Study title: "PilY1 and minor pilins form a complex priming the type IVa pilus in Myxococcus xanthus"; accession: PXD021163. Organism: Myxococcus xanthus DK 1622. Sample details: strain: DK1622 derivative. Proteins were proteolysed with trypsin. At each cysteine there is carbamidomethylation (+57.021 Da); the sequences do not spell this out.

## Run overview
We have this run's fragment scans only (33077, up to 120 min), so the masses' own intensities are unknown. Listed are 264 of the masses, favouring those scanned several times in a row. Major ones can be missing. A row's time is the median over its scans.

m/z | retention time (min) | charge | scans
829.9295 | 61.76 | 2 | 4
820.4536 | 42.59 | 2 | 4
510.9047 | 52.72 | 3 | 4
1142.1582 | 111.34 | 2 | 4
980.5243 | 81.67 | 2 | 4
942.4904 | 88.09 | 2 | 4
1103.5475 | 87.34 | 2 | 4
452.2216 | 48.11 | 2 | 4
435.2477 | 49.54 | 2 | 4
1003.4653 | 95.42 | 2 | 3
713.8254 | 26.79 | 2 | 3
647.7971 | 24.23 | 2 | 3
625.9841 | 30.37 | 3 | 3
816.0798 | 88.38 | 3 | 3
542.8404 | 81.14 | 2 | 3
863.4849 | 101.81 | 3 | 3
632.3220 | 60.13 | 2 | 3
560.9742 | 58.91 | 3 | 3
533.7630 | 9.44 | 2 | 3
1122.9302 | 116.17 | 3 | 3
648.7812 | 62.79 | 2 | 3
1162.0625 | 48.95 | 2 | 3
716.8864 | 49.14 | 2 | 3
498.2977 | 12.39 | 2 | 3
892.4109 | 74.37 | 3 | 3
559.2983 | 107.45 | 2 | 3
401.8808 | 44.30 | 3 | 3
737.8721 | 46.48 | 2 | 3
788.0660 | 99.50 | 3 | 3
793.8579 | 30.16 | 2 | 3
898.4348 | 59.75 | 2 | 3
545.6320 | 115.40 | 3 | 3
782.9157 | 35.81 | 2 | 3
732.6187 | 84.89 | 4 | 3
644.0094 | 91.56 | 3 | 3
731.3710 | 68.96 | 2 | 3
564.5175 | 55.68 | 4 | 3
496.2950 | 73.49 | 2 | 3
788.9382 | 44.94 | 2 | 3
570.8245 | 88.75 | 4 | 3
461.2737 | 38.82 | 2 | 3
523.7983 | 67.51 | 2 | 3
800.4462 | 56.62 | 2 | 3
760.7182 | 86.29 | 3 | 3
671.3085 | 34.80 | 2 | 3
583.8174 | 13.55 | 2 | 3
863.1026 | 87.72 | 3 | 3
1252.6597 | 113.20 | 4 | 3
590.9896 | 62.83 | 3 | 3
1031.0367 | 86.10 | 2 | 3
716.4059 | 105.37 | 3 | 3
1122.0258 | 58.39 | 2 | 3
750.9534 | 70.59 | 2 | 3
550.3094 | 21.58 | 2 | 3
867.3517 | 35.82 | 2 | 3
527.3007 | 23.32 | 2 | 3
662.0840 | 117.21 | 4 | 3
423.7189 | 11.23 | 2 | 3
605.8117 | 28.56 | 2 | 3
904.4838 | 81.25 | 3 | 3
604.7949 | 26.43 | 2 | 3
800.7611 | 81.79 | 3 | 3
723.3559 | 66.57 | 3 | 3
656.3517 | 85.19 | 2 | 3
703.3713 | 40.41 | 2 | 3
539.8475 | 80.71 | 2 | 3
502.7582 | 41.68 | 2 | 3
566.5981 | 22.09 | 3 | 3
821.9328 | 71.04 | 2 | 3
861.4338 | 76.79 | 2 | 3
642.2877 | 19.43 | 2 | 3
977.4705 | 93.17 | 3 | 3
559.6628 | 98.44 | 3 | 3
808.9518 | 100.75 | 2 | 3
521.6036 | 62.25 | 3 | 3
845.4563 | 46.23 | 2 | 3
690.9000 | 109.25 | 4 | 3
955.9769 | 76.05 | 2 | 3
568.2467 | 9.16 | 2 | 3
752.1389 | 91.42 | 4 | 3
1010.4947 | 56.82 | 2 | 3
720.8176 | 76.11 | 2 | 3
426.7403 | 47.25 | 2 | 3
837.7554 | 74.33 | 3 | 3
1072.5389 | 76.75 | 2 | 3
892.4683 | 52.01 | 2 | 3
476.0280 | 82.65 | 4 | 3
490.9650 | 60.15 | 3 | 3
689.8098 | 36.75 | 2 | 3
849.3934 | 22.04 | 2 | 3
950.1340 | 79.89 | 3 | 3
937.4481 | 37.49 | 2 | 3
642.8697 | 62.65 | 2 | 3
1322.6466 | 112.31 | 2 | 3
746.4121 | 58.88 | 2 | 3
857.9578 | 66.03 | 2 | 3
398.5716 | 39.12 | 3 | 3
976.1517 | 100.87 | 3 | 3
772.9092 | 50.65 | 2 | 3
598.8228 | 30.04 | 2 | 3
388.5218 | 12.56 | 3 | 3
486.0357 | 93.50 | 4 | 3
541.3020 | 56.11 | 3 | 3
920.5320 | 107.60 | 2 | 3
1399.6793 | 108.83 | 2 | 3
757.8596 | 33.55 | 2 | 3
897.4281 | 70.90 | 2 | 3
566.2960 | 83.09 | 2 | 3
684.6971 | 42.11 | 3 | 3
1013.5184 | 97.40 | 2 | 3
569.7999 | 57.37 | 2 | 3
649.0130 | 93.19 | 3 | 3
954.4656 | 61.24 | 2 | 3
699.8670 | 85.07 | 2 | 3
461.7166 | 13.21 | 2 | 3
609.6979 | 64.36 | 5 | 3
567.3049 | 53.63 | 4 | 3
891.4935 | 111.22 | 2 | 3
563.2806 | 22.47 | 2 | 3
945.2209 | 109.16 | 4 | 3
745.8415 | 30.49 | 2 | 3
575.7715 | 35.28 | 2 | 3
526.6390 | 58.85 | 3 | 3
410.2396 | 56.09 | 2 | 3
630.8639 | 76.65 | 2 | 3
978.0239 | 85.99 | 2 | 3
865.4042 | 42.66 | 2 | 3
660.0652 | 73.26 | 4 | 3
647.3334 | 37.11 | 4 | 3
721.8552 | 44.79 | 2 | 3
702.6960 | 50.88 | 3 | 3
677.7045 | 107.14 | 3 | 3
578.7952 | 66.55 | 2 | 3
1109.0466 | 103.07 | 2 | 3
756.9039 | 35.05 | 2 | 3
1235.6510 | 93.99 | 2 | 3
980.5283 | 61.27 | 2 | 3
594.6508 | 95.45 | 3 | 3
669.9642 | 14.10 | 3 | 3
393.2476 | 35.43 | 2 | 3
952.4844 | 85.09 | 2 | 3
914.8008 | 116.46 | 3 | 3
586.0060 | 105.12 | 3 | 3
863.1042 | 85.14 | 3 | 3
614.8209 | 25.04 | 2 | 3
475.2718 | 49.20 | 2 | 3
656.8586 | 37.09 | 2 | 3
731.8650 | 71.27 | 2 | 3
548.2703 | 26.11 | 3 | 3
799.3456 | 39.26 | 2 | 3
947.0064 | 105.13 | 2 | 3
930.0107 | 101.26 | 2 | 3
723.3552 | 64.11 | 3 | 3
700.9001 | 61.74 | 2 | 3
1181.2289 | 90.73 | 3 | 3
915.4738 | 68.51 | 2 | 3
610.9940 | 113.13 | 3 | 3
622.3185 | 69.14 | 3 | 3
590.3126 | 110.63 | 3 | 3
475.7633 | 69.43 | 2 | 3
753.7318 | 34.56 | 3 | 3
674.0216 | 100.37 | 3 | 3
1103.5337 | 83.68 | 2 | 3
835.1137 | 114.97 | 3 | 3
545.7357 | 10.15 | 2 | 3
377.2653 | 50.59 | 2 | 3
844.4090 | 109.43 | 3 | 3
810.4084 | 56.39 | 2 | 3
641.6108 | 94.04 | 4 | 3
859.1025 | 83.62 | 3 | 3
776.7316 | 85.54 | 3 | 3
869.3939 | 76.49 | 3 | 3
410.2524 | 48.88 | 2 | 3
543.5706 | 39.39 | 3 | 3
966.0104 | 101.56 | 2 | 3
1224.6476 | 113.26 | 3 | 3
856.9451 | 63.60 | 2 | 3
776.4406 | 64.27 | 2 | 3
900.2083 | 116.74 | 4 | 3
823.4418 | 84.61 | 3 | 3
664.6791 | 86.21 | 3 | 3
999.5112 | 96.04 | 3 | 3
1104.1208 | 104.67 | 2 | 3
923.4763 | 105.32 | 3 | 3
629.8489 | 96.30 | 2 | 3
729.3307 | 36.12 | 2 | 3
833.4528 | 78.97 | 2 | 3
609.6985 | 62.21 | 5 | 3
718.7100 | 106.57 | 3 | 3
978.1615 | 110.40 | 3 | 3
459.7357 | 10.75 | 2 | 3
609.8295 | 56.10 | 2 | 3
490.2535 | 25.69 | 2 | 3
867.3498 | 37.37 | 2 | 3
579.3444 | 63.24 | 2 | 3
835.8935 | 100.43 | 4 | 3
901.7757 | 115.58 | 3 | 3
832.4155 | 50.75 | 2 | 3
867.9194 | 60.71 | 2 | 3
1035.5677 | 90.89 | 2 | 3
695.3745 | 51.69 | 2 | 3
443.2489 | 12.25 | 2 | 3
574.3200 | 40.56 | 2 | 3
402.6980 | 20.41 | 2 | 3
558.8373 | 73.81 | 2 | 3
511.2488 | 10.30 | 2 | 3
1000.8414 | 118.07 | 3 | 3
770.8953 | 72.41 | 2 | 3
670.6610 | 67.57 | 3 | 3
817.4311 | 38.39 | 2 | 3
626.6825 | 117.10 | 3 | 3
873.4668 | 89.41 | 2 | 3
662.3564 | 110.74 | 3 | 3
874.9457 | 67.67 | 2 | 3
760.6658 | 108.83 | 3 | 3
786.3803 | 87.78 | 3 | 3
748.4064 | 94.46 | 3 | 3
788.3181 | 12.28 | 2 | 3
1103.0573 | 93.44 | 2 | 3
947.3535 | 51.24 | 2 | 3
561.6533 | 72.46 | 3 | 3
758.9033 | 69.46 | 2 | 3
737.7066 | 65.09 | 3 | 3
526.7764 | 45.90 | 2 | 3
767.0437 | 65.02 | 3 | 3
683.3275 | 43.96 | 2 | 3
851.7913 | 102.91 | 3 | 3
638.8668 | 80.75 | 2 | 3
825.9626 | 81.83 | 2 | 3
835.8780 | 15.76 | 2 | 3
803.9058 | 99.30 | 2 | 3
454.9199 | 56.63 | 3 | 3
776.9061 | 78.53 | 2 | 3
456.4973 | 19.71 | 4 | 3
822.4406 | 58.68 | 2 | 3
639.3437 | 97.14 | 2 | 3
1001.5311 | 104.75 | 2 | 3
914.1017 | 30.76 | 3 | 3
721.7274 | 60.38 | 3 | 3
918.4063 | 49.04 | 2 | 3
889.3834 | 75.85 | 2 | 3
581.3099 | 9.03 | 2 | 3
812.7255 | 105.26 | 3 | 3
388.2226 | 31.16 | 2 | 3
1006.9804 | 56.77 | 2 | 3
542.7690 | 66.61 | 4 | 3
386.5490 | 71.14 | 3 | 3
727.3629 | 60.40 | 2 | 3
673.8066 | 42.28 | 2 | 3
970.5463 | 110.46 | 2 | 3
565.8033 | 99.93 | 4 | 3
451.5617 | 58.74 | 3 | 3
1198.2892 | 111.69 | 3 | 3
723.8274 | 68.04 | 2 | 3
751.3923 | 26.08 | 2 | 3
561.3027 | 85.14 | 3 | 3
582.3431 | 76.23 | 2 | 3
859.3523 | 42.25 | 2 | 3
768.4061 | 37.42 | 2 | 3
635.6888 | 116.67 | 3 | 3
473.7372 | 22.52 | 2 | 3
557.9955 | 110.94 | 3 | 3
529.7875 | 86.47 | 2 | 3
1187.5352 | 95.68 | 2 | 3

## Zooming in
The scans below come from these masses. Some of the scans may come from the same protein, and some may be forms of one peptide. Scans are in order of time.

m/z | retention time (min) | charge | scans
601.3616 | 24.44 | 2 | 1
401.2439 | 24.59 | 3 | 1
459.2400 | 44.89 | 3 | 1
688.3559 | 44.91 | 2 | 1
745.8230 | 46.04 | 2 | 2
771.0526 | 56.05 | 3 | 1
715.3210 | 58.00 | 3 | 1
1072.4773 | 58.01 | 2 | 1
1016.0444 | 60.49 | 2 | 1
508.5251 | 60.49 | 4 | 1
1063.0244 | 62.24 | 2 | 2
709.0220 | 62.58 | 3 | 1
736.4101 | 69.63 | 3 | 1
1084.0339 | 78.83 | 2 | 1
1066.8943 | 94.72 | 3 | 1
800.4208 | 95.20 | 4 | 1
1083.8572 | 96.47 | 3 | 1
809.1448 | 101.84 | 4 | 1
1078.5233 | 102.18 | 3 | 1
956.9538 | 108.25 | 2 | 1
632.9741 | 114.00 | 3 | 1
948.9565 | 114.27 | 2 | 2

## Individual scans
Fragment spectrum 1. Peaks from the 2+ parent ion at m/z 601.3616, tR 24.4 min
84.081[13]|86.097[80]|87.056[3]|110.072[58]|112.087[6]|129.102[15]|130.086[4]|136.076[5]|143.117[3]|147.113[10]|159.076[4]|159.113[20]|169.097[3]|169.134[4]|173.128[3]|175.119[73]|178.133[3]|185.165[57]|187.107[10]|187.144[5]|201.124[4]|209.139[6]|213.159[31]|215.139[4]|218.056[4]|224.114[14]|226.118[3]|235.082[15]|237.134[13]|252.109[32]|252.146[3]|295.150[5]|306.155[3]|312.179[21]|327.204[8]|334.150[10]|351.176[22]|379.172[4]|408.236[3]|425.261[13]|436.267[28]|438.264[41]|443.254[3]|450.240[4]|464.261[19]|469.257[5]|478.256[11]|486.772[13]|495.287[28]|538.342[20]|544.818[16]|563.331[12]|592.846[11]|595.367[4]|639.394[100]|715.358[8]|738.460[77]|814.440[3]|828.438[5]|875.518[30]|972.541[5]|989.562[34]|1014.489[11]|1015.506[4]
Annotation: 86.097 imm(L/I), 87.056 imm(N), 110.072 imm(H), 112.087 imm(R-NH3), 173.128 int VT-CO, 175.119 y1+, 185.165 a2+, 187.144 int TL-CO, 201.124 int VT, 209.139 int HV-CO, 213.159 b2+, 215.139 int TL, 224.114 int NH-CO, 237.134 int HV, 252.109 int NH, 295.150 y2-NH3+, 312.179 y2+, 327.204 b3+, 351.176 int VNH, 408.236 y3-NH3+, 425.261 y3+, 436.267 a4+, 438.264 y7++, 464.261 b4+, 486.772 y8-NH3++, 495.287 y8++, 538.342 y4+, 544.818 y9++, 563.331 b5+, 592.846 prec-NH3++, 639.394 y5+, 738.460 y6+, 875.518 y7+, 972.541 y8-NH3+, 989.562 y8+
Best candidate: IVNHVTLIHR (99%)
Source protein: Thioredoxin reductase (trxB, Q1DAY1)

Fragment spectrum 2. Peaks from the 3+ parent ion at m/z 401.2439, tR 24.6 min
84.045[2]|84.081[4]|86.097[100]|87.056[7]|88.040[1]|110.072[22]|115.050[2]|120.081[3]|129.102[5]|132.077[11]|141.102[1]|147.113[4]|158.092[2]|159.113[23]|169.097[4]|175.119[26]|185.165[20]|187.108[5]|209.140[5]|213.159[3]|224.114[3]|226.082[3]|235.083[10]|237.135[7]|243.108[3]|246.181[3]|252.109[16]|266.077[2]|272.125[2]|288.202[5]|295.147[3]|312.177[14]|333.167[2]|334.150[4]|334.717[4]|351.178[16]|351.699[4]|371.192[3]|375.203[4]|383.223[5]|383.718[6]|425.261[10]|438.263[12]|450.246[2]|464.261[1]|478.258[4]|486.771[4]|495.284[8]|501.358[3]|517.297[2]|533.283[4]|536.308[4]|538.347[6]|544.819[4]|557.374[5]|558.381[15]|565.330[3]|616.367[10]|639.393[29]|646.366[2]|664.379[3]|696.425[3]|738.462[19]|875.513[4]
The same neutral mass as scan 1, at another charge and at about the same time. The peaks in common include that scan's y3+, y4+, y5+, y6+, y7+, y7++, y8++ and y9++.
Annotation: 86.097 imm(L/I), 87.056 imm(N), 110.072 imm(H), 158.092 y1-NH3+, 175.119 y1+, 185.165 a2+, 209.140 int HV-CO, 213.159 b2+, 224.114 int NH-CO, 237.135 int HV, 252.109 int NH, 295.147 y2-NH3+, 312.177 y2+, 351.178 int VNH, 425.261 y3+, 438.263 y7++, 450.246 int VNHV, 464.261 b4+, 486.771 y8-NH3++, 495.284 y8++, 536.308 y9-NH3++, 538.347 y4+, 544.819 y9++, 639.393 y5+, 646.366 b6-H2O+, 664.379 b6+, 738.462 y6+, 875.513 y7+
Best candidate: IVNHVTLIHR (99%)
Source protein: Thioredoxin reductase (trxB, Q1DAY1)

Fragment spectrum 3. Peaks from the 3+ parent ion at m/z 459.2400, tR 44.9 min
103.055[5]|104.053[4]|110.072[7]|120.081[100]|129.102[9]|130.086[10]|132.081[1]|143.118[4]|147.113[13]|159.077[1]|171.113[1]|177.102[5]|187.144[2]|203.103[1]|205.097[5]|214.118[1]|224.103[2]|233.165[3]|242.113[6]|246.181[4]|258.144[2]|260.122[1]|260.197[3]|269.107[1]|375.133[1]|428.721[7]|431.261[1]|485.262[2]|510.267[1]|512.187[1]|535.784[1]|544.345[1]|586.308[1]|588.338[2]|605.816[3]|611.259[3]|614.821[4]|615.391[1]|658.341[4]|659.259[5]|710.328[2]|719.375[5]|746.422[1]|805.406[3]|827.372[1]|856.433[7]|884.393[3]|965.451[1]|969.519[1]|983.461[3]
Annotation: 104.053 imm(M), 110.072 imm(H), 120.081 imm(F), 129.102 y1-H2O+, 130.086 y1-NH3+, 147.113 y1+, 159.077 int GT, 177.102 a2+, 203.103 int TT, 205.097 b2+, 214.118 int NV, 242.113 int GTT-H2O, 246.181 y2+, 260.122 int GTT, 269.107 int HM, 375.133 int MEN, 428.721 y7++, 485.262 y8++, 535.784 y9++, 586.308 y10++, 588.338 y5+, 605.816 y11-H2O++, 614.821 y11++, 719.375 y6+, 856.433 y7+, 969.519 y8+
Best candidate: FGTTIHMENVVK (99%)
Source protein: Thioredoxin reductase (trxB, Q1DAY1)

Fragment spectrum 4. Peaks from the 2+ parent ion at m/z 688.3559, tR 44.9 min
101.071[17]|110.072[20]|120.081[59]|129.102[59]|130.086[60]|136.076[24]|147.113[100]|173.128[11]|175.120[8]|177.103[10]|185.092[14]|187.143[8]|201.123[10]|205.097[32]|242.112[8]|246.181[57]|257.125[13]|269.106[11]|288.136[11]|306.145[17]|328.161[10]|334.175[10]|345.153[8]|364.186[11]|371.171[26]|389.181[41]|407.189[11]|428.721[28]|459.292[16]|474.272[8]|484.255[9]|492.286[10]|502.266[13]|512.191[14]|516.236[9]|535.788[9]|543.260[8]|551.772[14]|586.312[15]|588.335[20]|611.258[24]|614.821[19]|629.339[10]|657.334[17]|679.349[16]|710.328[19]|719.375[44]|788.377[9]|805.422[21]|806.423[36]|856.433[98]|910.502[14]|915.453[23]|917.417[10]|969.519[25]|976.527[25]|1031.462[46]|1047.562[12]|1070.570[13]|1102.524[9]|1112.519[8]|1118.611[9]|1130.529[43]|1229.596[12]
The same neutral mass as scan 3, in a different charge state and at about the same time. Shared peaks include that scan's y5+, y6+, y7+, y7++, y8+, y9++, y10++ and y11++.
Annotation: 110.072 imm(H), 120.081 imm(F), 129.102 y1-H2O+, 130.086 y1-NH3+, 147.113 y1+, 177.103 a2+, 205.097 b2+, 246.181 y2+, 269.106 int HM, 288.136 b3-H2O+, 306.145 b3+, 389.181 b4-H2O+, 407.189 b4+, 428.721 y7++, 459.292 y4+, 502.266 b5-H2O+, 512.191 int HMEN, 516.236 b9++, 535.788 y9++, 586.312 y10++, 588.335 y5+, 614.821 y11++, 629.339 a6+, 657.334 b6+, 679.349 prec-H2O++, 719.375 y6+, 788.377 b7+, 856.433 y7+, 917.417 b8+, 969.519 y8+, 1031.462 b9+, 1070.570 y9+, 1112.519 b10-H2O+, 1130.529 b10+, 1229.596 b11+
Best candidate: FGTTIHMENVVK (99%)
Source protein: Thioredoxin reductase (trxB, Q1DAY1)

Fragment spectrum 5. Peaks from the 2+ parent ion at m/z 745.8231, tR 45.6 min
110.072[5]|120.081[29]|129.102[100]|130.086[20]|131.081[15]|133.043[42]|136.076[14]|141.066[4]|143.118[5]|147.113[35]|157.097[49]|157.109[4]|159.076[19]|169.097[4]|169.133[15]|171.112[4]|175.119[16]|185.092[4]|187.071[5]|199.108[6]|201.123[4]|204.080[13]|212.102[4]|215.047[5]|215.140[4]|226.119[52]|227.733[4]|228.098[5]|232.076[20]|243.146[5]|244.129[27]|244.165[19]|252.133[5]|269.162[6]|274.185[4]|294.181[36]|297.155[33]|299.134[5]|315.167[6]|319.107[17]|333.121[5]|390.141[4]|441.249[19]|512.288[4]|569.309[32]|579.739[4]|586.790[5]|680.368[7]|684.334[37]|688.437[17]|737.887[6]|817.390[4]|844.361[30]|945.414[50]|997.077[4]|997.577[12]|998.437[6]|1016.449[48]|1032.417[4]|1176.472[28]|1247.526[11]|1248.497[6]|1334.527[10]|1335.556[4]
Annotation: 120.081 imm(F), 129.102 a2+, 130.086 y1-NH3+, 131.081 int SA-CO, 133.043 imm(C(cam)), 141.066 int SA-H2O, 147.113 y1+, 157.097 b2+, 159.076 int SA, 204.080 int AC-CO, 226.119 b3-H2O+, 232.076 int AC, 244.129 b3+, 294.181 y2+, 297.155 b4-H2O+, 315.167 b4+, 319.107 int SAC, 333.121 int CAT, 390.141 int SACA, 441.249 y3+, 512.288 y4+, 569.309 y5+, 579.739 y10-H2O++, 684.334 y6+, 844.361 y7+, 945.414 y8+, 998.437 y9-H2O+, 1016.449 y9+, 1176.472 y10+, 1247.526 y11+
Best candidate: GVSACATCDGAFFK (99%)
Source protein: Thioredoxin reductase (trxB, Q1DAY1)

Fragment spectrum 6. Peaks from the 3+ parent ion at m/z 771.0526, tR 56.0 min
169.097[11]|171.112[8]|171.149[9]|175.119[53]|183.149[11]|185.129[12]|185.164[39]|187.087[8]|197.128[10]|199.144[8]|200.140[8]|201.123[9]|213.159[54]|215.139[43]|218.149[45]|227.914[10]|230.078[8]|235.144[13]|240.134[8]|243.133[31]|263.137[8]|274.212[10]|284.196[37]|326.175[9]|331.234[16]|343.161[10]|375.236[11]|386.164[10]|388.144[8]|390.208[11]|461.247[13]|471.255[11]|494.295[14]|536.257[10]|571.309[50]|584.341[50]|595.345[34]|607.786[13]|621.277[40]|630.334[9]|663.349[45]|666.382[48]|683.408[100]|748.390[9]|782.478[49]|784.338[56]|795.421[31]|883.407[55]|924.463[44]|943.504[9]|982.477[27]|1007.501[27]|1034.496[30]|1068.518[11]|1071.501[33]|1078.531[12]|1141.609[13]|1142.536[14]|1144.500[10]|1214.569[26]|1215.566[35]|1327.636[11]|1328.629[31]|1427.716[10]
Annotation: 200.140 y2-H2O+, 201.123 y2-NH3+, 218.149 y2+, 230.078 int GGD, 240.134 b2-NH3+, 331.234 y3+, 343.161 int QDV, 471.255 b4+, 494.295 y4+, 536.257 y9++, 584.341 b5+, 595.345 y5+, 666.382 y6+, 683.408 b6+, 782.478 b7+, 795.421 y7+, 924.463 y8+, 1007.501 y9-CH4SO+, 1071.501 y9+, 1142.536 y10+
Best candidate: KQDVLVVGGGDTAM[+15.9949]EEATYLAK (99%)
Source protein: Thioredoxin reductase (trxB, Q1DAY1)

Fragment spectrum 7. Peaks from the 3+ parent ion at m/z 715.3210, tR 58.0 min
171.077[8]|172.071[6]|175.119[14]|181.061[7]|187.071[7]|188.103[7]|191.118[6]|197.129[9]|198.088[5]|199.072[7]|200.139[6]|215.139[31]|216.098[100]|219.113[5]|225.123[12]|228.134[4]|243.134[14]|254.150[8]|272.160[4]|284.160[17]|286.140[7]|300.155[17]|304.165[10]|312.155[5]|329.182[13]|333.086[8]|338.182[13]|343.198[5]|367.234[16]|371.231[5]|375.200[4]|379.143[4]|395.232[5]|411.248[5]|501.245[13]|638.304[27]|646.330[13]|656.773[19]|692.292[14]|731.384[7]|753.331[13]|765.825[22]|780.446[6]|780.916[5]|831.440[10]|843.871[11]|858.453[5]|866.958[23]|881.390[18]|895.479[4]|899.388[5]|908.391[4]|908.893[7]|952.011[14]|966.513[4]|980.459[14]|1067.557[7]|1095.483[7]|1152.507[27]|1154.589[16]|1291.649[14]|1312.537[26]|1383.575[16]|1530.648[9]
Annotation: 175.119 y1+, 187.071 int EG, 188.103 a2+, 191.118 int FA-CO, 198.088 b2-H2O+, 199.072 b2-NH3+, 200.139 int NI-CO, 216.098 b2+, 219.113 int FA, 228.134 int NI, 286.140 int EGV, 304.165 int GVF, 312.155 b3-NH3+, 329.182 b3+, 333.086 int CGD, 338.182 y2+, 375.200 int GVFA, 379.143 int FAC, 501.245 y3+, 638.304 y4+, 656.773 y10++, 692.292 y11++, 753.331 y5+, 765.825 y12++, 843.871 y14++, 881.390 y6+, 899.388 y15-H2O++, 908.391 y15++, 908.893 y15++ 13C, 980.459 y7+, 1095.483 y8+, 1152.507 y9+, 1312.537 y10+, 1383.575 y11+, 1530.648 y12+
Best candidate: TNIEGVFACGDVQDHYYR (99%)
Source protein: Thioredoxin reductase (trxB, Q1DAY1)
Probable second peptide in the scan: ELGIATVAVHSTADANALHVR (3+, m/z 715.72): 243.134 b2+, 300.155 b3+, 411.248 y3+, 780.446 y7+, 895.479 y8+, 966.513 y9+, 1067.557 y10+, 1154.589 y11+, 1291.649 y12+

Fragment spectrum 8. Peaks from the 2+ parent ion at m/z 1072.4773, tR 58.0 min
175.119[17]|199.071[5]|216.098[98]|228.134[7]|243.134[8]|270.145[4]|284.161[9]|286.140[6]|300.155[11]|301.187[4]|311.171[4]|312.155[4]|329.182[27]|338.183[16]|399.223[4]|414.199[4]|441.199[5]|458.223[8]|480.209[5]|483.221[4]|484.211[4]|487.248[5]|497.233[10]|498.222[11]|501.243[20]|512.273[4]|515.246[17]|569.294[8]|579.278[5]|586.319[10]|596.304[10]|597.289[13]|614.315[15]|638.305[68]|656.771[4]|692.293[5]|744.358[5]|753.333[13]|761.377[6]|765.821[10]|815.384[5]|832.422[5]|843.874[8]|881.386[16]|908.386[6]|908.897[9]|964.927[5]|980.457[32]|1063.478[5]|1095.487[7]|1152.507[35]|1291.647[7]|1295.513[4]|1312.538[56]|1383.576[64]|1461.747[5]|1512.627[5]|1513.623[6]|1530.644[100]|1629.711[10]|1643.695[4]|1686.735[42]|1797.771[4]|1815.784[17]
Same neutral mass as scan 7, in a different charge state and at about the same time. Shared peaks include scan 7's y10+, y10++, y11+, y11++, y12+, y12++, y14++ and y15++.
Annotation: 175.119 y1+, 199.071 b2-NH3+, 216.098 b2+, 228.134 int NI, 243.134 int IE, 286.140 int EGV, 300.155 int IEG, 301.187 a3+, 311.171 b3-H2O+, 312.155 b3-NH3+, 329.182 b3+, 338.183 y2+, 399.223 int IEGV, 414.199 int NIEG, 441.199 b4-NH3+, 458.223 b4+, 487.248 a5+, 497.233 b5-H2O+, 498.222 b5-NH3+, 501.243 y3+, 515.246 b5+, 586.319 a6+, 596.304 b6-H2O+, 597.289 b6-NH3+, 614.315 b6+, 638.305 y4+, 656.771 y10++, 692.293 y11++, 744.358 b7-NH3+, 753.333 y5+, 761.377 b7+, 765.821 y12++, 832.422 b8+, 843.874 y14++, 881.386 y6+, 908.386 y15++, 964.927 y16++, 980.457 y7+, 1063.478 prec-H2O++, 1095.487 y8+, 1152.507 y9+, 1295.513 y10-NH3+, 1312.538 y10+, 1383.576 y11+, 1512.627 y12-H2O+, 1513.623 y12-NH3+, 1530.644 y12+, 1629.711 y13+, 1686.735 y14+, 1797.771 y15-H2O+, 1815.784 y15+
Best candidate: TNIEGVFACGDVQDHYYR (99%)
Source protein: Thioredoxin reductase (trxB, Q1DAY1)

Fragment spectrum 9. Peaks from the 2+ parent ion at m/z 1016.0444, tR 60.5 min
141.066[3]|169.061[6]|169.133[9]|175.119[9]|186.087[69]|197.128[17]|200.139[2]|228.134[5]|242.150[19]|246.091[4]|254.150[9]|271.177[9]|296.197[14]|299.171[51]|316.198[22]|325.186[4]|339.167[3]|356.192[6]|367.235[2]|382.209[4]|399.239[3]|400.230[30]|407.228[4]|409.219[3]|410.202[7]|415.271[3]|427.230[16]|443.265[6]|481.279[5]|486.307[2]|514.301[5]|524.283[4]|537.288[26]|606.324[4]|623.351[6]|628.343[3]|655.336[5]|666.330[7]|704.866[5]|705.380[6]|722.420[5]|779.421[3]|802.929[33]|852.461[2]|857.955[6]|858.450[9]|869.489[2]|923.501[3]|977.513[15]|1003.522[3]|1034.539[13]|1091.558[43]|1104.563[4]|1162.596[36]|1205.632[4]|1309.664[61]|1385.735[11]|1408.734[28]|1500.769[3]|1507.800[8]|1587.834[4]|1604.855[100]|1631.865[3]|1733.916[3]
Annotation: 169.061 b2-NH3+, 169.133 int PV-CO, 175.119 y1+, 186.087 b2+, 197.128 int PV, 200.139 int NL-CO, 228.134 int NL, 242.150 int LQ, 271.177 a3+, 296.197 int PVV, 299.171 b3+, 325.186 int QPV, 356.192 int NLQ, 400.230 y3+, 409.219 b4-H2O+, 410.202 b4-NH3+, 427.230 b4+, 443.265 int PVVF, 514.301 int PVVFA, 524.283 b5+, 537.288 y4+, 606.324 b6-NH3+, 623.351 b6+, 655.336 y12++, 666.330 y5+, 704.866 y13++, 722.420 b7+, 779.421 y6+, 802.929 y15++, 852.461 b8-NH3+, 857.955 y16-H2O++, 858.450 y16-NH3++, 869.489 b8+, 923.501 y17++, 977.513 y8+, 1034.539 y9+, 1091.558 y10+, 1162.596 y11+, 1309.664 y12+, 1408.734 y13+, 1507.800 y14+, 1587.834 y15-NH3+, 1604.855 y15+, 1631.865 b16+
Best candidate: ANLQPVVFAGGPTLEHPQR (99%)
Source protein: Thioredoxin reductase (trxB, Q1DAY1)

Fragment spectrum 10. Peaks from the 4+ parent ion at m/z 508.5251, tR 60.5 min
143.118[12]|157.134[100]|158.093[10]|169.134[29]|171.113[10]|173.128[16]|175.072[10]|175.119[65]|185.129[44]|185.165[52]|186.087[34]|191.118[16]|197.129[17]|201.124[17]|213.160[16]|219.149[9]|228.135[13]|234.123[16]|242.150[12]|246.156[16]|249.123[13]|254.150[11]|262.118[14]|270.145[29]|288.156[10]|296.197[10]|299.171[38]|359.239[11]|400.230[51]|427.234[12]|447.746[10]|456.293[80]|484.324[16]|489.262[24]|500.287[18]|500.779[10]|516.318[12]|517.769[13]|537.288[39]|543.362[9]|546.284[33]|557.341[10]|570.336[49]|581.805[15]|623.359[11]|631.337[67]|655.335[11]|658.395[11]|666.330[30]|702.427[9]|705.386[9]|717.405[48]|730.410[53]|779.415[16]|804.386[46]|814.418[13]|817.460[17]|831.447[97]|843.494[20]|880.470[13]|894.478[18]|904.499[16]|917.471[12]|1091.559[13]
The same neutral mass as scan 9, at another charge and at about the same time. Recurring here: that scan's b4+, y1+, y3+, y4+, y5+, y6+, y10+ and y12++.
Annotation: 158.093 a2+, 175.119 y1+, 186.087 b2+, 296.197 int PVV, 299.171 b3+, 400.230 y3+, 427.234 b4+, 489.262 y8++, 517.769 y9++, 537.288 y4+, 546.284 y10++, 581.805 y11++, 655.335 y12++, 666.330 y5+, 705.386 b7-NH3+, 779.415 y6+, 880.470 y7+, 1091.559 y10+
Best candidate: ANLQPVVFAGGPTLEHPQR (99%)
Source protein: Thioredoxin reductase (trxB, Q1DAY1)

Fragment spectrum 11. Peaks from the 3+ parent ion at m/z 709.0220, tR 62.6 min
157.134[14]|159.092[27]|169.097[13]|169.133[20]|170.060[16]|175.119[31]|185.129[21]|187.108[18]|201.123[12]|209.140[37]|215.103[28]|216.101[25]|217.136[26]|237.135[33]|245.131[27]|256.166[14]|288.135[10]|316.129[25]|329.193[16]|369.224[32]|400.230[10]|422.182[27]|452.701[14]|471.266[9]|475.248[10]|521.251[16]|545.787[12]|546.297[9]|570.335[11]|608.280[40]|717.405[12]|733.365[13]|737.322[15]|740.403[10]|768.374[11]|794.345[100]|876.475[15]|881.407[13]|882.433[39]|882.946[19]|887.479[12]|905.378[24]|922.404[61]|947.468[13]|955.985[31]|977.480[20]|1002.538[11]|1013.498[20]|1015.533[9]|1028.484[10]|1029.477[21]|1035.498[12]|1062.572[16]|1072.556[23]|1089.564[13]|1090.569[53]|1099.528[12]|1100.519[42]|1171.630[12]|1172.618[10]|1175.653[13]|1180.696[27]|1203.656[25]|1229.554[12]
Annotation: 175.119 y1+, 187.108 a2+, 215.103 b2+, 422.182 y3+, 452.701 y8-H2O++, 521.251 y4+, 545.787 b9++, 608.280 y5+, 733.365 b6+, 737.322 y6+, 794.345 y7+, 905.378 y8-NH3+, 922.404 y8+, 947.468 y16-NH3++, 955.985 y16++, 977.480 b8+, 1013.498 y17++, 1035.498 y9+, 1062.572 a9+, 1072.556 b9-H2O+, 1090.569 b9+, 1175.653 a10+, 1203.656 b10+
Best candidate: VDFSQRPFLIQGESVSCR (99%)
Source protein: Thioredoxin reductase (trxB, Q1DAY1)

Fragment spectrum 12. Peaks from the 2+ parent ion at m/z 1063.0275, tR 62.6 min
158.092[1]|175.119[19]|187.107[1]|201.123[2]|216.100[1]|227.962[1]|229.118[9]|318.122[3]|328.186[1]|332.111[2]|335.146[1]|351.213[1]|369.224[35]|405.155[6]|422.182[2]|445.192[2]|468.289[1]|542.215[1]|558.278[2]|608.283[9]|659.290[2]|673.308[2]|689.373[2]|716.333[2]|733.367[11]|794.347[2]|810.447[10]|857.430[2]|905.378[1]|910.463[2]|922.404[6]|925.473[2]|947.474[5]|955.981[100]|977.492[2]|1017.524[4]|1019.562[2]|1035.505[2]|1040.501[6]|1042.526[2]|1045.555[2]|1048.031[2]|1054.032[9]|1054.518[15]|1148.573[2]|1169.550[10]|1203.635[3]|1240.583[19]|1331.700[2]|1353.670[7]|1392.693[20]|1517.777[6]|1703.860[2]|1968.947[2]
The same neutral mass as scan 11, at another charge and at about the same time. Shared peaks include scan 11's b6+, b8+, y1+, y3+, y5+, y7+, y8+ and y16++.
Annotation: 158.092 y1-NH3+, 175.119 y1+, 187.107 a2+, 216.100 int SQ, 318.122 y2-NH3+, 335.146 y2+, 405.155 y3-NH3+, 422.182 y3+, 608.283 y5+, 716.333 b6-NH3+, 733.367 b6+, 794.347 y7+, 905.378 y8-NH3+, 922.404 y8+, 947.474 y16-NH3++, 955.981 y16++, 977.492 b8+, 1054.032 prec-H2O++, 1054.518 prec-NH3++, 1148.573 y10+, 1331.700 b11+, 1392.693 y12+, 1517.777 b13+, 1703.860 b15+
Best candidate: VDFSQRPFLIQGESVSCR (99%)
Source protein: Thioredoxin reductase (trxB, Q1DAY1)

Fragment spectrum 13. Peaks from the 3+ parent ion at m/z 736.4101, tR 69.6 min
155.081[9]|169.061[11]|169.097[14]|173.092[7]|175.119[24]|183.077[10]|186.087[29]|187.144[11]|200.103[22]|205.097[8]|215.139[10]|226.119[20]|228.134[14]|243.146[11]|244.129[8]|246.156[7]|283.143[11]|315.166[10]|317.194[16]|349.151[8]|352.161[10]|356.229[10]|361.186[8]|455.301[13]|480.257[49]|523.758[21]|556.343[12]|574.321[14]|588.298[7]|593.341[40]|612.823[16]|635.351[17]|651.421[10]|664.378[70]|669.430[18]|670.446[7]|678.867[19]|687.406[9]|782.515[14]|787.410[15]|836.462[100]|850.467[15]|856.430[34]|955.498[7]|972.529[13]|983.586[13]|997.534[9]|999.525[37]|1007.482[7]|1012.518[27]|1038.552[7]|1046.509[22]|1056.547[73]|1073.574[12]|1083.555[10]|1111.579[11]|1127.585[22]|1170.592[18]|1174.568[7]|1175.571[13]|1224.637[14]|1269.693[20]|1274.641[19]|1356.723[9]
Annotation: 155.081 int GP, 169.097 int PA, 173.092 int TA, 175.119 y1+, 187.144 int TI-CO, 215.139 int TI, 226.119 int GPA, 228.134 b2+, 243.146 int NK, 244.129 int TAA, 246.156 y2+, 315.166 int IGSG, 317.194 y3+, 356.229 b3+, 455.301 b4+, 480.257 y4+, 556.343 b5+, 593.341 y5+, 612.823 y12++, 651.421 b6-H2O+, 664.378 y6+, 669.430 b6+, 782.515 b7+, 836.462 y8+, 972.529 b20-H2O++, 983.586 b10+, 999.525 y9+, 1056.547 y10+, 1127.585 y11+, 1224.637 y12+
Best candidate: INKVTIIGSGPAGYTAAIYAAR (99%)
Source protein: Thioredoxin reductase (trxB, Q1DAY1)

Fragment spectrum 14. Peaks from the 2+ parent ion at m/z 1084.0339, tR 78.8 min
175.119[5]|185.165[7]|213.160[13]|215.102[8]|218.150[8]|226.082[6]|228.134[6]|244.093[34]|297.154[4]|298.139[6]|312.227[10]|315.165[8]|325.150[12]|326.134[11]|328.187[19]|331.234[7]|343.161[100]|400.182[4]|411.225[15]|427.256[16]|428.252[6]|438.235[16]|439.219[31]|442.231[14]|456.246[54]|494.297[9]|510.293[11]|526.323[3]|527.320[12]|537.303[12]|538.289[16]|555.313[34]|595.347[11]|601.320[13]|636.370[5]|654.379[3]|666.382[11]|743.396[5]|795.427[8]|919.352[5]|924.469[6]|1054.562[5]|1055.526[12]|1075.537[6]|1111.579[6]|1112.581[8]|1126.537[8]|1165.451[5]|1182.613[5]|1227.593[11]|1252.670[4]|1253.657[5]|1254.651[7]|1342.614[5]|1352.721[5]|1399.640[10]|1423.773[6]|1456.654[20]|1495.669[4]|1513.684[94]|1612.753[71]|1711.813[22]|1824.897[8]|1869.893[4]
Against scan 6, the neutral mass is about 144.08 Da lighter. Shared peaks include scan 6's y2+, y3+, y4+, y5+, y6+, y7+ and y8+.
Annotation: 185.165 int VL-CO, 213.160 int VL, 215.102 int DV, 218.150 y2+, 226.082 b2-H2O+, 244.093 b2+, 312.227 int VLV, 315.165 a3+, 325.150 b3-H2O+, 326.134 b3-NH3+, 328.187 int DVL, 331.234 y3+, 343.161 b3+, 427.256 int DVLV, 428.252 a4+, 438.235 b4-H2O+, 439.219 b4-NH3+, 456.246 b4+, 494.297 y4+, 527.320 a5+, 537.303 b5-H2O+, 538.289 b5-NH3+, 555.313 b5+, 595.347 y5+, 636.370 b6-H2O+, 654.379 b6+, 666.382 y6+, 795.427 y7+, 924.469 y8+, 1126.537 y10+, 1227.593 y11+, 1342.614 y12+, 1399.640 y13+, 1456.654 y14+, 1495.669 y15-H2O+, 1513.684 y15+, 1612.753 y16+, 1711.813 y17+, 1824.897 y18+
Best candidate: QDVLVVGGGDTAMEEATYLAK (99%)
Source protein: Thioredoxin reductase (trxB, Q1DAY1)

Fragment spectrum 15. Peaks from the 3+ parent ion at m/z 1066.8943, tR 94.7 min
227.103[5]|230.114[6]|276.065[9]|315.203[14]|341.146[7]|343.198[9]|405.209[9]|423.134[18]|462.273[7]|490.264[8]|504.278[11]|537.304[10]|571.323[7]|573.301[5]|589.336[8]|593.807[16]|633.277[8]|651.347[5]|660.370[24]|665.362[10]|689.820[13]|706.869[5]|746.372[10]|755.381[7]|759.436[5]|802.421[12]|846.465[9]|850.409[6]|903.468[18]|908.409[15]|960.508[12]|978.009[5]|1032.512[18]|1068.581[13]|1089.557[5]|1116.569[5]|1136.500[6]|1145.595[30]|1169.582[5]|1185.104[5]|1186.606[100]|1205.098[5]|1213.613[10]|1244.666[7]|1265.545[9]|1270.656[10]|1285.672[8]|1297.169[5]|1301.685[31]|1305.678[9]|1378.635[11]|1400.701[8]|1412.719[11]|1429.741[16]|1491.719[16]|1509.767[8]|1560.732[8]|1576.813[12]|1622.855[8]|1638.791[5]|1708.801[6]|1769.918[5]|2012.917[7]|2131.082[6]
Annotation: 230.114 b3+, 315.203 a4+, 343.198 b4+, 462.273 y4-H2O+, 490.264 b5+, 537.304 y5+, 571.323 b6-H2O+, 573.301 y10++, 589.336 b6+, 651.347 y12++, 660.370 b7+, 665.362 y6+, 706.869 y13-NH3++, 755.381 b15++, 802.421 y7+, 903.468 y8+, 978.009 b19++, 1032.512 y9+, 1068.581 b11+, 1116.569 y20++, 1145.595 y10+, 1185.104 y21++, 1205.098 y22-NH3++, 1213.613 y22++, 1244.666 y11+, 1297.169 y24-NH3++, 1301.685 y12+, 1305.678 y24++, 1412.719 y13-NH3+, 1429.741 y13+, 1509.767 b15+, 1576.813 y14+, 1622.855 b16+, 1769.918 b17+, 2131.082 y19+
Best candidate: ATGLFVAIGHTPNTELFQGVLETHQGGYLK (99%)
Source protein: Thioredoxin reductase (trxB, Q1DAY1)

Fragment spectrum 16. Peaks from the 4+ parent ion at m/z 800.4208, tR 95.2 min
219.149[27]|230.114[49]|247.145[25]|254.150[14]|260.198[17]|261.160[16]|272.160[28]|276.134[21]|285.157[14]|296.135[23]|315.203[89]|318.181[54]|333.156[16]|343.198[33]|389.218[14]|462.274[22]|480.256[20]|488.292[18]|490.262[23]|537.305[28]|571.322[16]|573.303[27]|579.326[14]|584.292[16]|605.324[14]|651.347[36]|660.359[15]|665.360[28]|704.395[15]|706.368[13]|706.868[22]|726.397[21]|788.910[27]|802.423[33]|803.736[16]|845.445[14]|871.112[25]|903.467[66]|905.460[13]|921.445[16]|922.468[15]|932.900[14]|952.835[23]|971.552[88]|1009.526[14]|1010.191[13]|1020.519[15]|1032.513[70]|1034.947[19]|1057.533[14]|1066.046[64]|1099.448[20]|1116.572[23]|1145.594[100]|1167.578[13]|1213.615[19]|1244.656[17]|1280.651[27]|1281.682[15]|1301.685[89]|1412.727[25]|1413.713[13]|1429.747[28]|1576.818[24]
The same neutral mass as scan 15, at another charge and at about the same time. Recurring here: that scan's y10++, y11+, y12+, y12++, y13+, y14+, y20++ and y22++.
Annotation: 219.149 int FV-CO, 230.114 b3+, 247.145 int FV, 254.150 int TGL-H2O, 260.198 y2+, 261.160 int LF, 272.160 int TGL, 276.134 int FQ, 285.157 int QGV, 296.135 int GHT, 315.203 a4+, 318.181 int GLF, 333.156 int FQG, 343.198 b4+, 389.218 int LFQ, 462.274 y4-H2O+, 490.262 b5+, 537.305 y5+, 571.322 b6-H2O+, 573.303 y10++, 651.347 y12++, 665.360 y6+, 706.368 y13-H2O++, 706.868 y13-NH3++, 788.910 y14++, 802.423 y7+, 845.445 y15++, 903.467 y8+, 952.835 y26+++, 1009.526 y28+++, 1032.513 y9+, 1057.533 y19-NH3++, 1066.046 y19++, 1116.572 y20++, 1145.594 y10+, 1213.615 y22++, 1244.656 y11+, 1301.685 y12+, 1412.727 y13-NH3+, 1429.747 y13+, 1576.818 y14+
Best candidate: ATGLFVAIGHTPNTELFQGVLETHQGGYLK (99%)
Source protein: Thioredoxin reductase (trxB, Q1DAY1)

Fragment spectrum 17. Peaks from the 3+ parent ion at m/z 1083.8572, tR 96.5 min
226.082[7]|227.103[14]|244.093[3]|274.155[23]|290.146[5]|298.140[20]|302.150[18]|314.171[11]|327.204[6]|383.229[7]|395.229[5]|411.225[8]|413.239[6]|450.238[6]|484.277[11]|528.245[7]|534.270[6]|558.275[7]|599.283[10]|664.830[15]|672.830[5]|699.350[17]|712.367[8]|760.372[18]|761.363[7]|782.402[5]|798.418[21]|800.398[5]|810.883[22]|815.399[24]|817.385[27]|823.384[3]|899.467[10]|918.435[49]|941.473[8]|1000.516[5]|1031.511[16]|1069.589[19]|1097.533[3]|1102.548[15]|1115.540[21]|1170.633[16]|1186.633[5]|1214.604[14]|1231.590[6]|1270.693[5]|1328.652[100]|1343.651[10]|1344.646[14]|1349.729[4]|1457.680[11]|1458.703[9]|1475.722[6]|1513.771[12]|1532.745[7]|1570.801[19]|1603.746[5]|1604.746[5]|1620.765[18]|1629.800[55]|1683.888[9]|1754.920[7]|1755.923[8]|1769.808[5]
Annotation: 226.082 int EN-H2O, 227.103 int PE, 244.093 int EN, 290.146 y2+, 298.140 int PEA, 302.150 int PGF, 314.171 int EAI, 411.225 int PEAI, 528.245 int PGFPE, 534.270 y4+, 599.283 int PGFPEA, 664.830 y12++, 699.350 b7+, 760.372 y6+, 798.418 b8+, 815.399 y15++, 817.385 y7+, 899.467 b9+, 918.435 y8+, 1000.516 b10+, 1031.511 y9+, 1097.533 b11-H2O+, 1102.548 y10+, 1115.540 b11+, 1214.604 b12+, 1231.590 y11+, 1328.652 y12+, 1343.651 b13+, 1344.646 b13+ 13C, 1457.680 b14+, 1458.703 y13-NH3+, 1475.722 y13+, 1532.745 y14+, 1603.746 b15-NH3+, 1604.746 b15-NH3+ 13C, 1620.765 b15+, 1629.800 y15+
Best candidate: VPGGQLM[+15.9949]VTTDVENYPGFPEAITGPELMDR (95%)
Source protein: Thioredoxin reductase (trxB, Q1DAY1)

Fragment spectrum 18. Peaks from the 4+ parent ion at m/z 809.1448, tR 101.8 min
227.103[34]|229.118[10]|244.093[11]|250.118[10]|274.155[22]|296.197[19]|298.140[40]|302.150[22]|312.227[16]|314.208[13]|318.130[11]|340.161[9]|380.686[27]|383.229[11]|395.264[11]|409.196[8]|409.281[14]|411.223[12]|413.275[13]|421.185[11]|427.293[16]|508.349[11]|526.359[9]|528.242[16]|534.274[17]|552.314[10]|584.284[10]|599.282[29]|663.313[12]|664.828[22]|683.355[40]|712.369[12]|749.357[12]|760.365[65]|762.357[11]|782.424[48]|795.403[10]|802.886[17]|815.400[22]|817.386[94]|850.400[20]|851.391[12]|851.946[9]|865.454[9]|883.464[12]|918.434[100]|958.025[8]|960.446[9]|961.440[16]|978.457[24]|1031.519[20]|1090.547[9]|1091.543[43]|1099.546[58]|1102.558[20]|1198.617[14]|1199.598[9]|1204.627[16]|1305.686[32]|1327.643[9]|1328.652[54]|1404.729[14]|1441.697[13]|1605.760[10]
Compared with scan 17, this peptide measures about 16.00 Da lighter. Recurring here: that scan's y6+, y7+, y8+, y9+, y10+, y12+, y12++ and y15++. Shifted by that mass: scan 17's b7+ to 683.355, b8+ to 782.424, b9+ to 883.464, b11+ to 1099.546, b12+ to 1198.617.
Annotation: 227.103 int PE, 229.118 int VE, 244.093 int EN, 298.140 int PEA, 302.150 int PGF, 318.130 int TTD, 340.161 int PGGQ, 380.686 y6++, 409.196 y7++, 411.223 int PEAI, 421.185 y3+, 528.242 int PGFPE, 534.274 y4+, 552.314 b6+, 584.284 int PGGQLM, 599.282 int PGFPEA, 663.313 y5+, 664.828 y12++, 683.355 b7+, 760.365 y6+, 782.424 b8+, 815.400 y15++, 817.386 y7+, 865.454 b9-H2O+, 883.464 b9+, 918.434 y8+, 1031.519 y9+, 1099.546 b11+, 1102.558 y10+, 1198.617 b12+, 1327.643 b13+, 1328.652 y12+, 1441.697 b14+
Best candidate: VPGGQLMVTTDVENYPGFPEAITGPELMDR (95%)
Source protein: Thioredoxin reductase (trxB, Q1DAY1)
Probable second peptide in the scan: VLVTLLQTMQDLDK (2+, m/z 808.95): 312.227 b3+, 413.275 b4+, 526.359 b5+, 850.400 y7+, 978.457 y8+, 1091.543 y9+, 1204.627 y10+

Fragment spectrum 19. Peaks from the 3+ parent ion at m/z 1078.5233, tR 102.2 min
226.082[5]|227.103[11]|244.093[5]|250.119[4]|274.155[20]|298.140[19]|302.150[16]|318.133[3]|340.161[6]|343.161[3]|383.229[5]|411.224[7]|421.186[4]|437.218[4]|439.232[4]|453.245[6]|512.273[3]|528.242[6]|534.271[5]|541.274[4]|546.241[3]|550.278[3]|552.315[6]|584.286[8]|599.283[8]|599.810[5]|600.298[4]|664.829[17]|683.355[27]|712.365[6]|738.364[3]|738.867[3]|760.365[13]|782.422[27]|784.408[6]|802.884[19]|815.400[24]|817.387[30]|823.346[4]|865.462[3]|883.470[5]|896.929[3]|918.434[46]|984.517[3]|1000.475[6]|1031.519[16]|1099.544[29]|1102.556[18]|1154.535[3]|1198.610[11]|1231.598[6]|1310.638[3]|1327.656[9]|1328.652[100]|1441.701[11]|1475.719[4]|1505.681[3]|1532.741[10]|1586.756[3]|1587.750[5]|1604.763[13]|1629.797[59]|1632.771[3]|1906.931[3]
Same neutral mass as scan 18, in a different charge state and at about the same time. The peaks in common include that scan's y6+, y7+, y8+, y9+, y10+, y12+, y12++ and y15++.
Annotation: 226.082 int EN-H2O, 227.103 int PE, 244.093 int EN, 298.140 int PEA, 302.150 int PGF, 340.161 int PGGQ, 343.161 int VEN, 411.224 int PEAI, 421.186 y3+, 439.232 b5+, 453.245 int PGGQL, 512.273 int PEAIT, 528.242 int PGFPE, 534.271 y4+, 552.315 b6+, 584.286 int PGGQLM, 599.283 int PGFPEA, 664.829 y12++, 683.355 b7+, 738.364 y13++, 738.867 y13++ 13C, 760.365 y6+, 782.422 b8+, 815.400 y15++, 817.387 y7+, 865.462 b9-H2O+, 883.470 b9+, 896.929 y16++, 918.434 y8+, 984.517 b10+, 1031.519 y9+, 1099.544 b11+, 1102.556 y10+, 1198.610 b12+, 1231.598 y11+, 1310.638 b13-NH3+, 1327.656 b13+, 1328.652 y12+, 1441.701 b14+, 1475.719 y13+, 1532.741 y14+, 1586.756 b15-H2O+, 1587.750 b15-H2O+ 13C, 1604.763 b15+, 1629.797 y15+
Best candidate: VPGGQLMVTTDVENYPGFPEAITGPELMDR (95%)
Source protein: Thioredoxin reductase (trxB, Q1DAY1)

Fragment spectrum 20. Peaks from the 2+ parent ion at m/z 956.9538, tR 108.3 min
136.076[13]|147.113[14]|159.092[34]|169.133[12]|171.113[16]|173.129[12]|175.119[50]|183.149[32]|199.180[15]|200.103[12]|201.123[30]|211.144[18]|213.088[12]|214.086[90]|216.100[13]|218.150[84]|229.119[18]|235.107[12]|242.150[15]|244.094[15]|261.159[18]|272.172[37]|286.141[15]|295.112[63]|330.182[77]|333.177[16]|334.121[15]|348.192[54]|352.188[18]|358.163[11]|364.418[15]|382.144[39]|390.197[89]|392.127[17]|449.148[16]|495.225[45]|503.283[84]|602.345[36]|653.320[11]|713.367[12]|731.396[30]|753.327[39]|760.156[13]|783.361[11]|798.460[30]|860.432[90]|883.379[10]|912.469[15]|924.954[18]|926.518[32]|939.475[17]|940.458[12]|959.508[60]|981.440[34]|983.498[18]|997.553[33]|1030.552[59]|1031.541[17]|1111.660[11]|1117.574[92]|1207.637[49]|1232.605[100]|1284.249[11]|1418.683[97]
Annotation: 147.113 y1+, 159.092 imm(W), 171.113 int AV, 173.129 a2+, 201.123 b2+, 218.150 y2+, 229.119 int VE, 235.107 int SF, 244.094 int GDA, 286.141 int LGD, 295.112 int FM[+15.9949], 330.182 b3-H2O+, 333.177 y3+, 334.121 int M[+15.9949]W, 348.192 b3+, 358.163 int VEE, 382.144 int SFM[+15.9949], 390.197 y4+, 449.148 int M[+15.9949]WD, 495.225 b4+, 503.283 y5+, 602.345 y6+, 731.396 y7+, 783.361 y14++, 860.432 y8+, 883.379 b7+, 924.954 prec-CH4SO++, 959.508 y9+, 1030.552 y10+, 1117.574 y11+, 1232.605 y12+, 1418.683 y13+
Best candidate: ISFM[+15.9949]WDSAVEEVLGDAK (99%)
Source protein: Thioredoxin reductase (trxB, Q1DAY1)

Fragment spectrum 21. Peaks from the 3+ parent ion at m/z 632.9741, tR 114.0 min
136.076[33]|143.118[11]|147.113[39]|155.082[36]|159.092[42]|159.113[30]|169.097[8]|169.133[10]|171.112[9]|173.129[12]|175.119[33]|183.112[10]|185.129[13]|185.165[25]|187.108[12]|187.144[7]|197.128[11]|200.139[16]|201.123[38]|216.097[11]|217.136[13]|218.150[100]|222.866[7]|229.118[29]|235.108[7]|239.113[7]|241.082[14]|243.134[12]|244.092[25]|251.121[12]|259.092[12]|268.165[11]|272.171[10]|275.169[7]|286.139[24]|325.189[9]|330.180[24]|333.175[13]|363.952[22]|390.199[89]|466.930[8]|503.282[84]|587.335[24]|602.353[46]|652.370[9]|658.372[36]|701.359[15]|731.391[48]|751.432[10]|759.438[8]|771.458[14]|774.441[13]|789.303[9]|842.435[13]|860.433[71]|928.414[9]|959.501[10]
Relative to scan 20, this peptide measures about 15.99 Da lighter. The peaks in common include scan 20's y2+, y3+, y4+, y5+, y6+, y7+, y8+ and y9+.
Annotation: 143.118 int AV-CO, 147.113 y1+, 159.092 imm(W), 171.112 int AV, 173.129 a2+, 183.112 b2-H2O+, 200.139 y2-H2O+, 201.123 b2+, 218.150 y2+, 229.118 int VE, 235.108 int SF, 241.082 int EE-H2O, 244.092 int GDA, 259.092 int EE, 286.139 int LGD, 330.180 b3-H2O+, 333.175 y3+, 390.199 y4+, 503.282 y5+, 602.353 y6+, 731.391 y7+, 842.435 y8-H2O+, 860.433 y8+, 959.501 y9+
Best candidate: ISFMWDSAVEEVLGDAK (99%)
Source protein: Thioredoxin reductase (trxB, Q1DAY1)

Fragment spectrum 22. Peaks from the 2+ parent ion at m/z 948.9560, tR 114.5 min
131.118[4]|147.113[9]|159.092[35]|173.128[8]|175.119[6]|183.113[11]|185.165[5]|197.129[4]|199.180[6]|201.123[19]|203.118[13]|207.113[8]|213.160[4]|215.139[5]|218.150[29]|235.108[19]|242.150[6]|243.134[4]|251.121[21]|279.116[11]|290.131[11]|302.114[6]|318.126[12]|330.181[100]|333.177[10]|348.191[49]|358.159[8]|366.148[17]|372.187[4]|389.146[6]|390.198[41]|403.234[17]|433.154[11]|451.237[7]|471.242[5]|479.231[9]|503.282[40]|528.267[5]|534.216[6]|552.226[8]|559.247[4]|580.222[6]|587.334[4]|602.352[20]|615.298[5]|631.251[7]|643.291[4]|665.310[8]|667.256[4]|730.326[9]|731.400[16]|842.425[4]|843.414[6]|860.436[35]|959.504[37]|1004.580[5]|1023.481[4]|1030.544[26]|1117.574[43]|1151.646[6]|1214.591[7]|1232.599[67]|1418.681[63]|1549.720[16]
Same neutral mass as scan 21, at another charge. Recurring here: scan 21's y2+, y3+, y4+, y5+, y6+, y7+, y8+ and y9+.
Annotation: 147.113 y1+, 159.092 imm(W), 173.128 a2+, 183.113 b2-H2O+, 185.165 int VL-CO, 201.123 b2+, 207.113 int SF-CO, 213.160 int VL, 218.150 y2+, 235.108 int SF, 251.121 int FM-CO, 279.116 int FM, 290.131 int MW-CO, 302.114 int WD, 318.126 int MW, 330.181 b3-H2O+, 333.177 y3+, 348.191 b3+, 358.159 int VEE, 366.148 int SFM, 372.187 y4-H2O+, 389.146 int WDS, 390.198 y4+, 433.154 int MWD, 451.237 a4+, 471.242 int EEVL, 479.231 b4+, 503.282 y5+, 552.226 int SFMW, 580.222 int FMWD, 602.352 y6+, 665.310 b5+, 731.400 y7+, 842.425 y8-H2O+, 843.414 y8-NH3+, 860.436 y8+, 959.504 y9+, 1030.544 y10+, 1117.574 y11+, 1214.591 y12-H2O+, 1232.599 y12+, 1418.681 y13+, 1549.720 y14+
Best candidate: ISFMWDSAVEEVLGDAK (99%)
Source protein: Thioredoxin reductase (trxB, Q1DAY1)

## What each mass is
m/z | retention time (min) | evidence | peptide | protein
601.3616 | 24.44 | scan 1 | IVNHVTLIHR | trxB
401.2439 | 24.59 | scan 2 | IVNHVTLIHR | trxB
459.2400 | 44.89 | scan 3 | FGTTIHMENVVK | trxB
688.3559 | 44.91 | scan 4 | FGTTIHMENVVK | trxB
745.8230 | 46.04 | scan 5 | GVSACATCDGAFFK | trxB
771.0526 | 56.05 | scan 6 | KQDVLVVGGGDTAM[+15.9949]EEATYLAK | trxB
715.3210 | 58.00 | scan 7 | TNIEGVFACGDVQDHYYR | trxB
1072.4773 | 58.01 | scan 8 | TNIEGVFACGDVQDHYYR | trxB
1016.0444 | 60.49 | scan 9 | ANLQPVVFAGGPTLEHPQR | trxB
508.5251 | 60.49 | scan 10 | ANLQPVVFAGGPTLEHPQR | trxB
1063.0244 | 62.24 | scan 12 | VDFSQRPFLIQGESVSCR | trxB
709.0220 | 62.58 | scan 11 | VDFSQRPFLIQGESVSCR | trxB
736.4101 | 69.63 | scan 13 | INKVTIIGSGPAGYTAAIYAAR | trxB
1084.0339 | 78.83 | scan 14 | QDVLVVGGGDTAMEEATYLAK | trxB
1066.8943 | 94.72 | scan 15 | ATGLFVAIGHTPNTELFQGVLETHQGGYLK | trxB
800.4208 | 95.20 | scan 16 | ATGLFVAIGHTPNTELFQGVLETHQGGYLK | trxB
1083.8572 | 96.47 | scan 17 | VPGGQLM[+15.9949]VTTDVENYPGFPEAITGPELMDR | trxB
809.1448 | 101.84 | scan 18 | VPGGQLMVTTDVENYPGFPEAITGPELMDR | trxB
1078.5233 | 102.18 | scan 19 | VPGGQLMVTTDVENYPGFPEAITGPELMDR | trxB
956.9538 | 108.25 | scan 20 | ISFM[+15.9949]WDSAVEEVLGDAK | trxB
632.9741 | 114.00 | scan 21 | ISFMWDSAVEEVLGDAK | trxB
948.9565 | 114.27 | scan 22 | ISFMWDSAVEEVLGDAK | trxB

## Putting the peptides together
- Scans 1, 2, 3, 4, 5, 6, 7, 8, 9, 10, 11, 12, 13, 14, 15, 16, 17, 18, 19, 20, 21 and 22: 12 peptides of Thioredoxin reductase (trxB, Q1DAY1). These scans cover residues 6-76, 84-113, 140-185, 205-221, 241-270 and 278-295 of its 320 residues.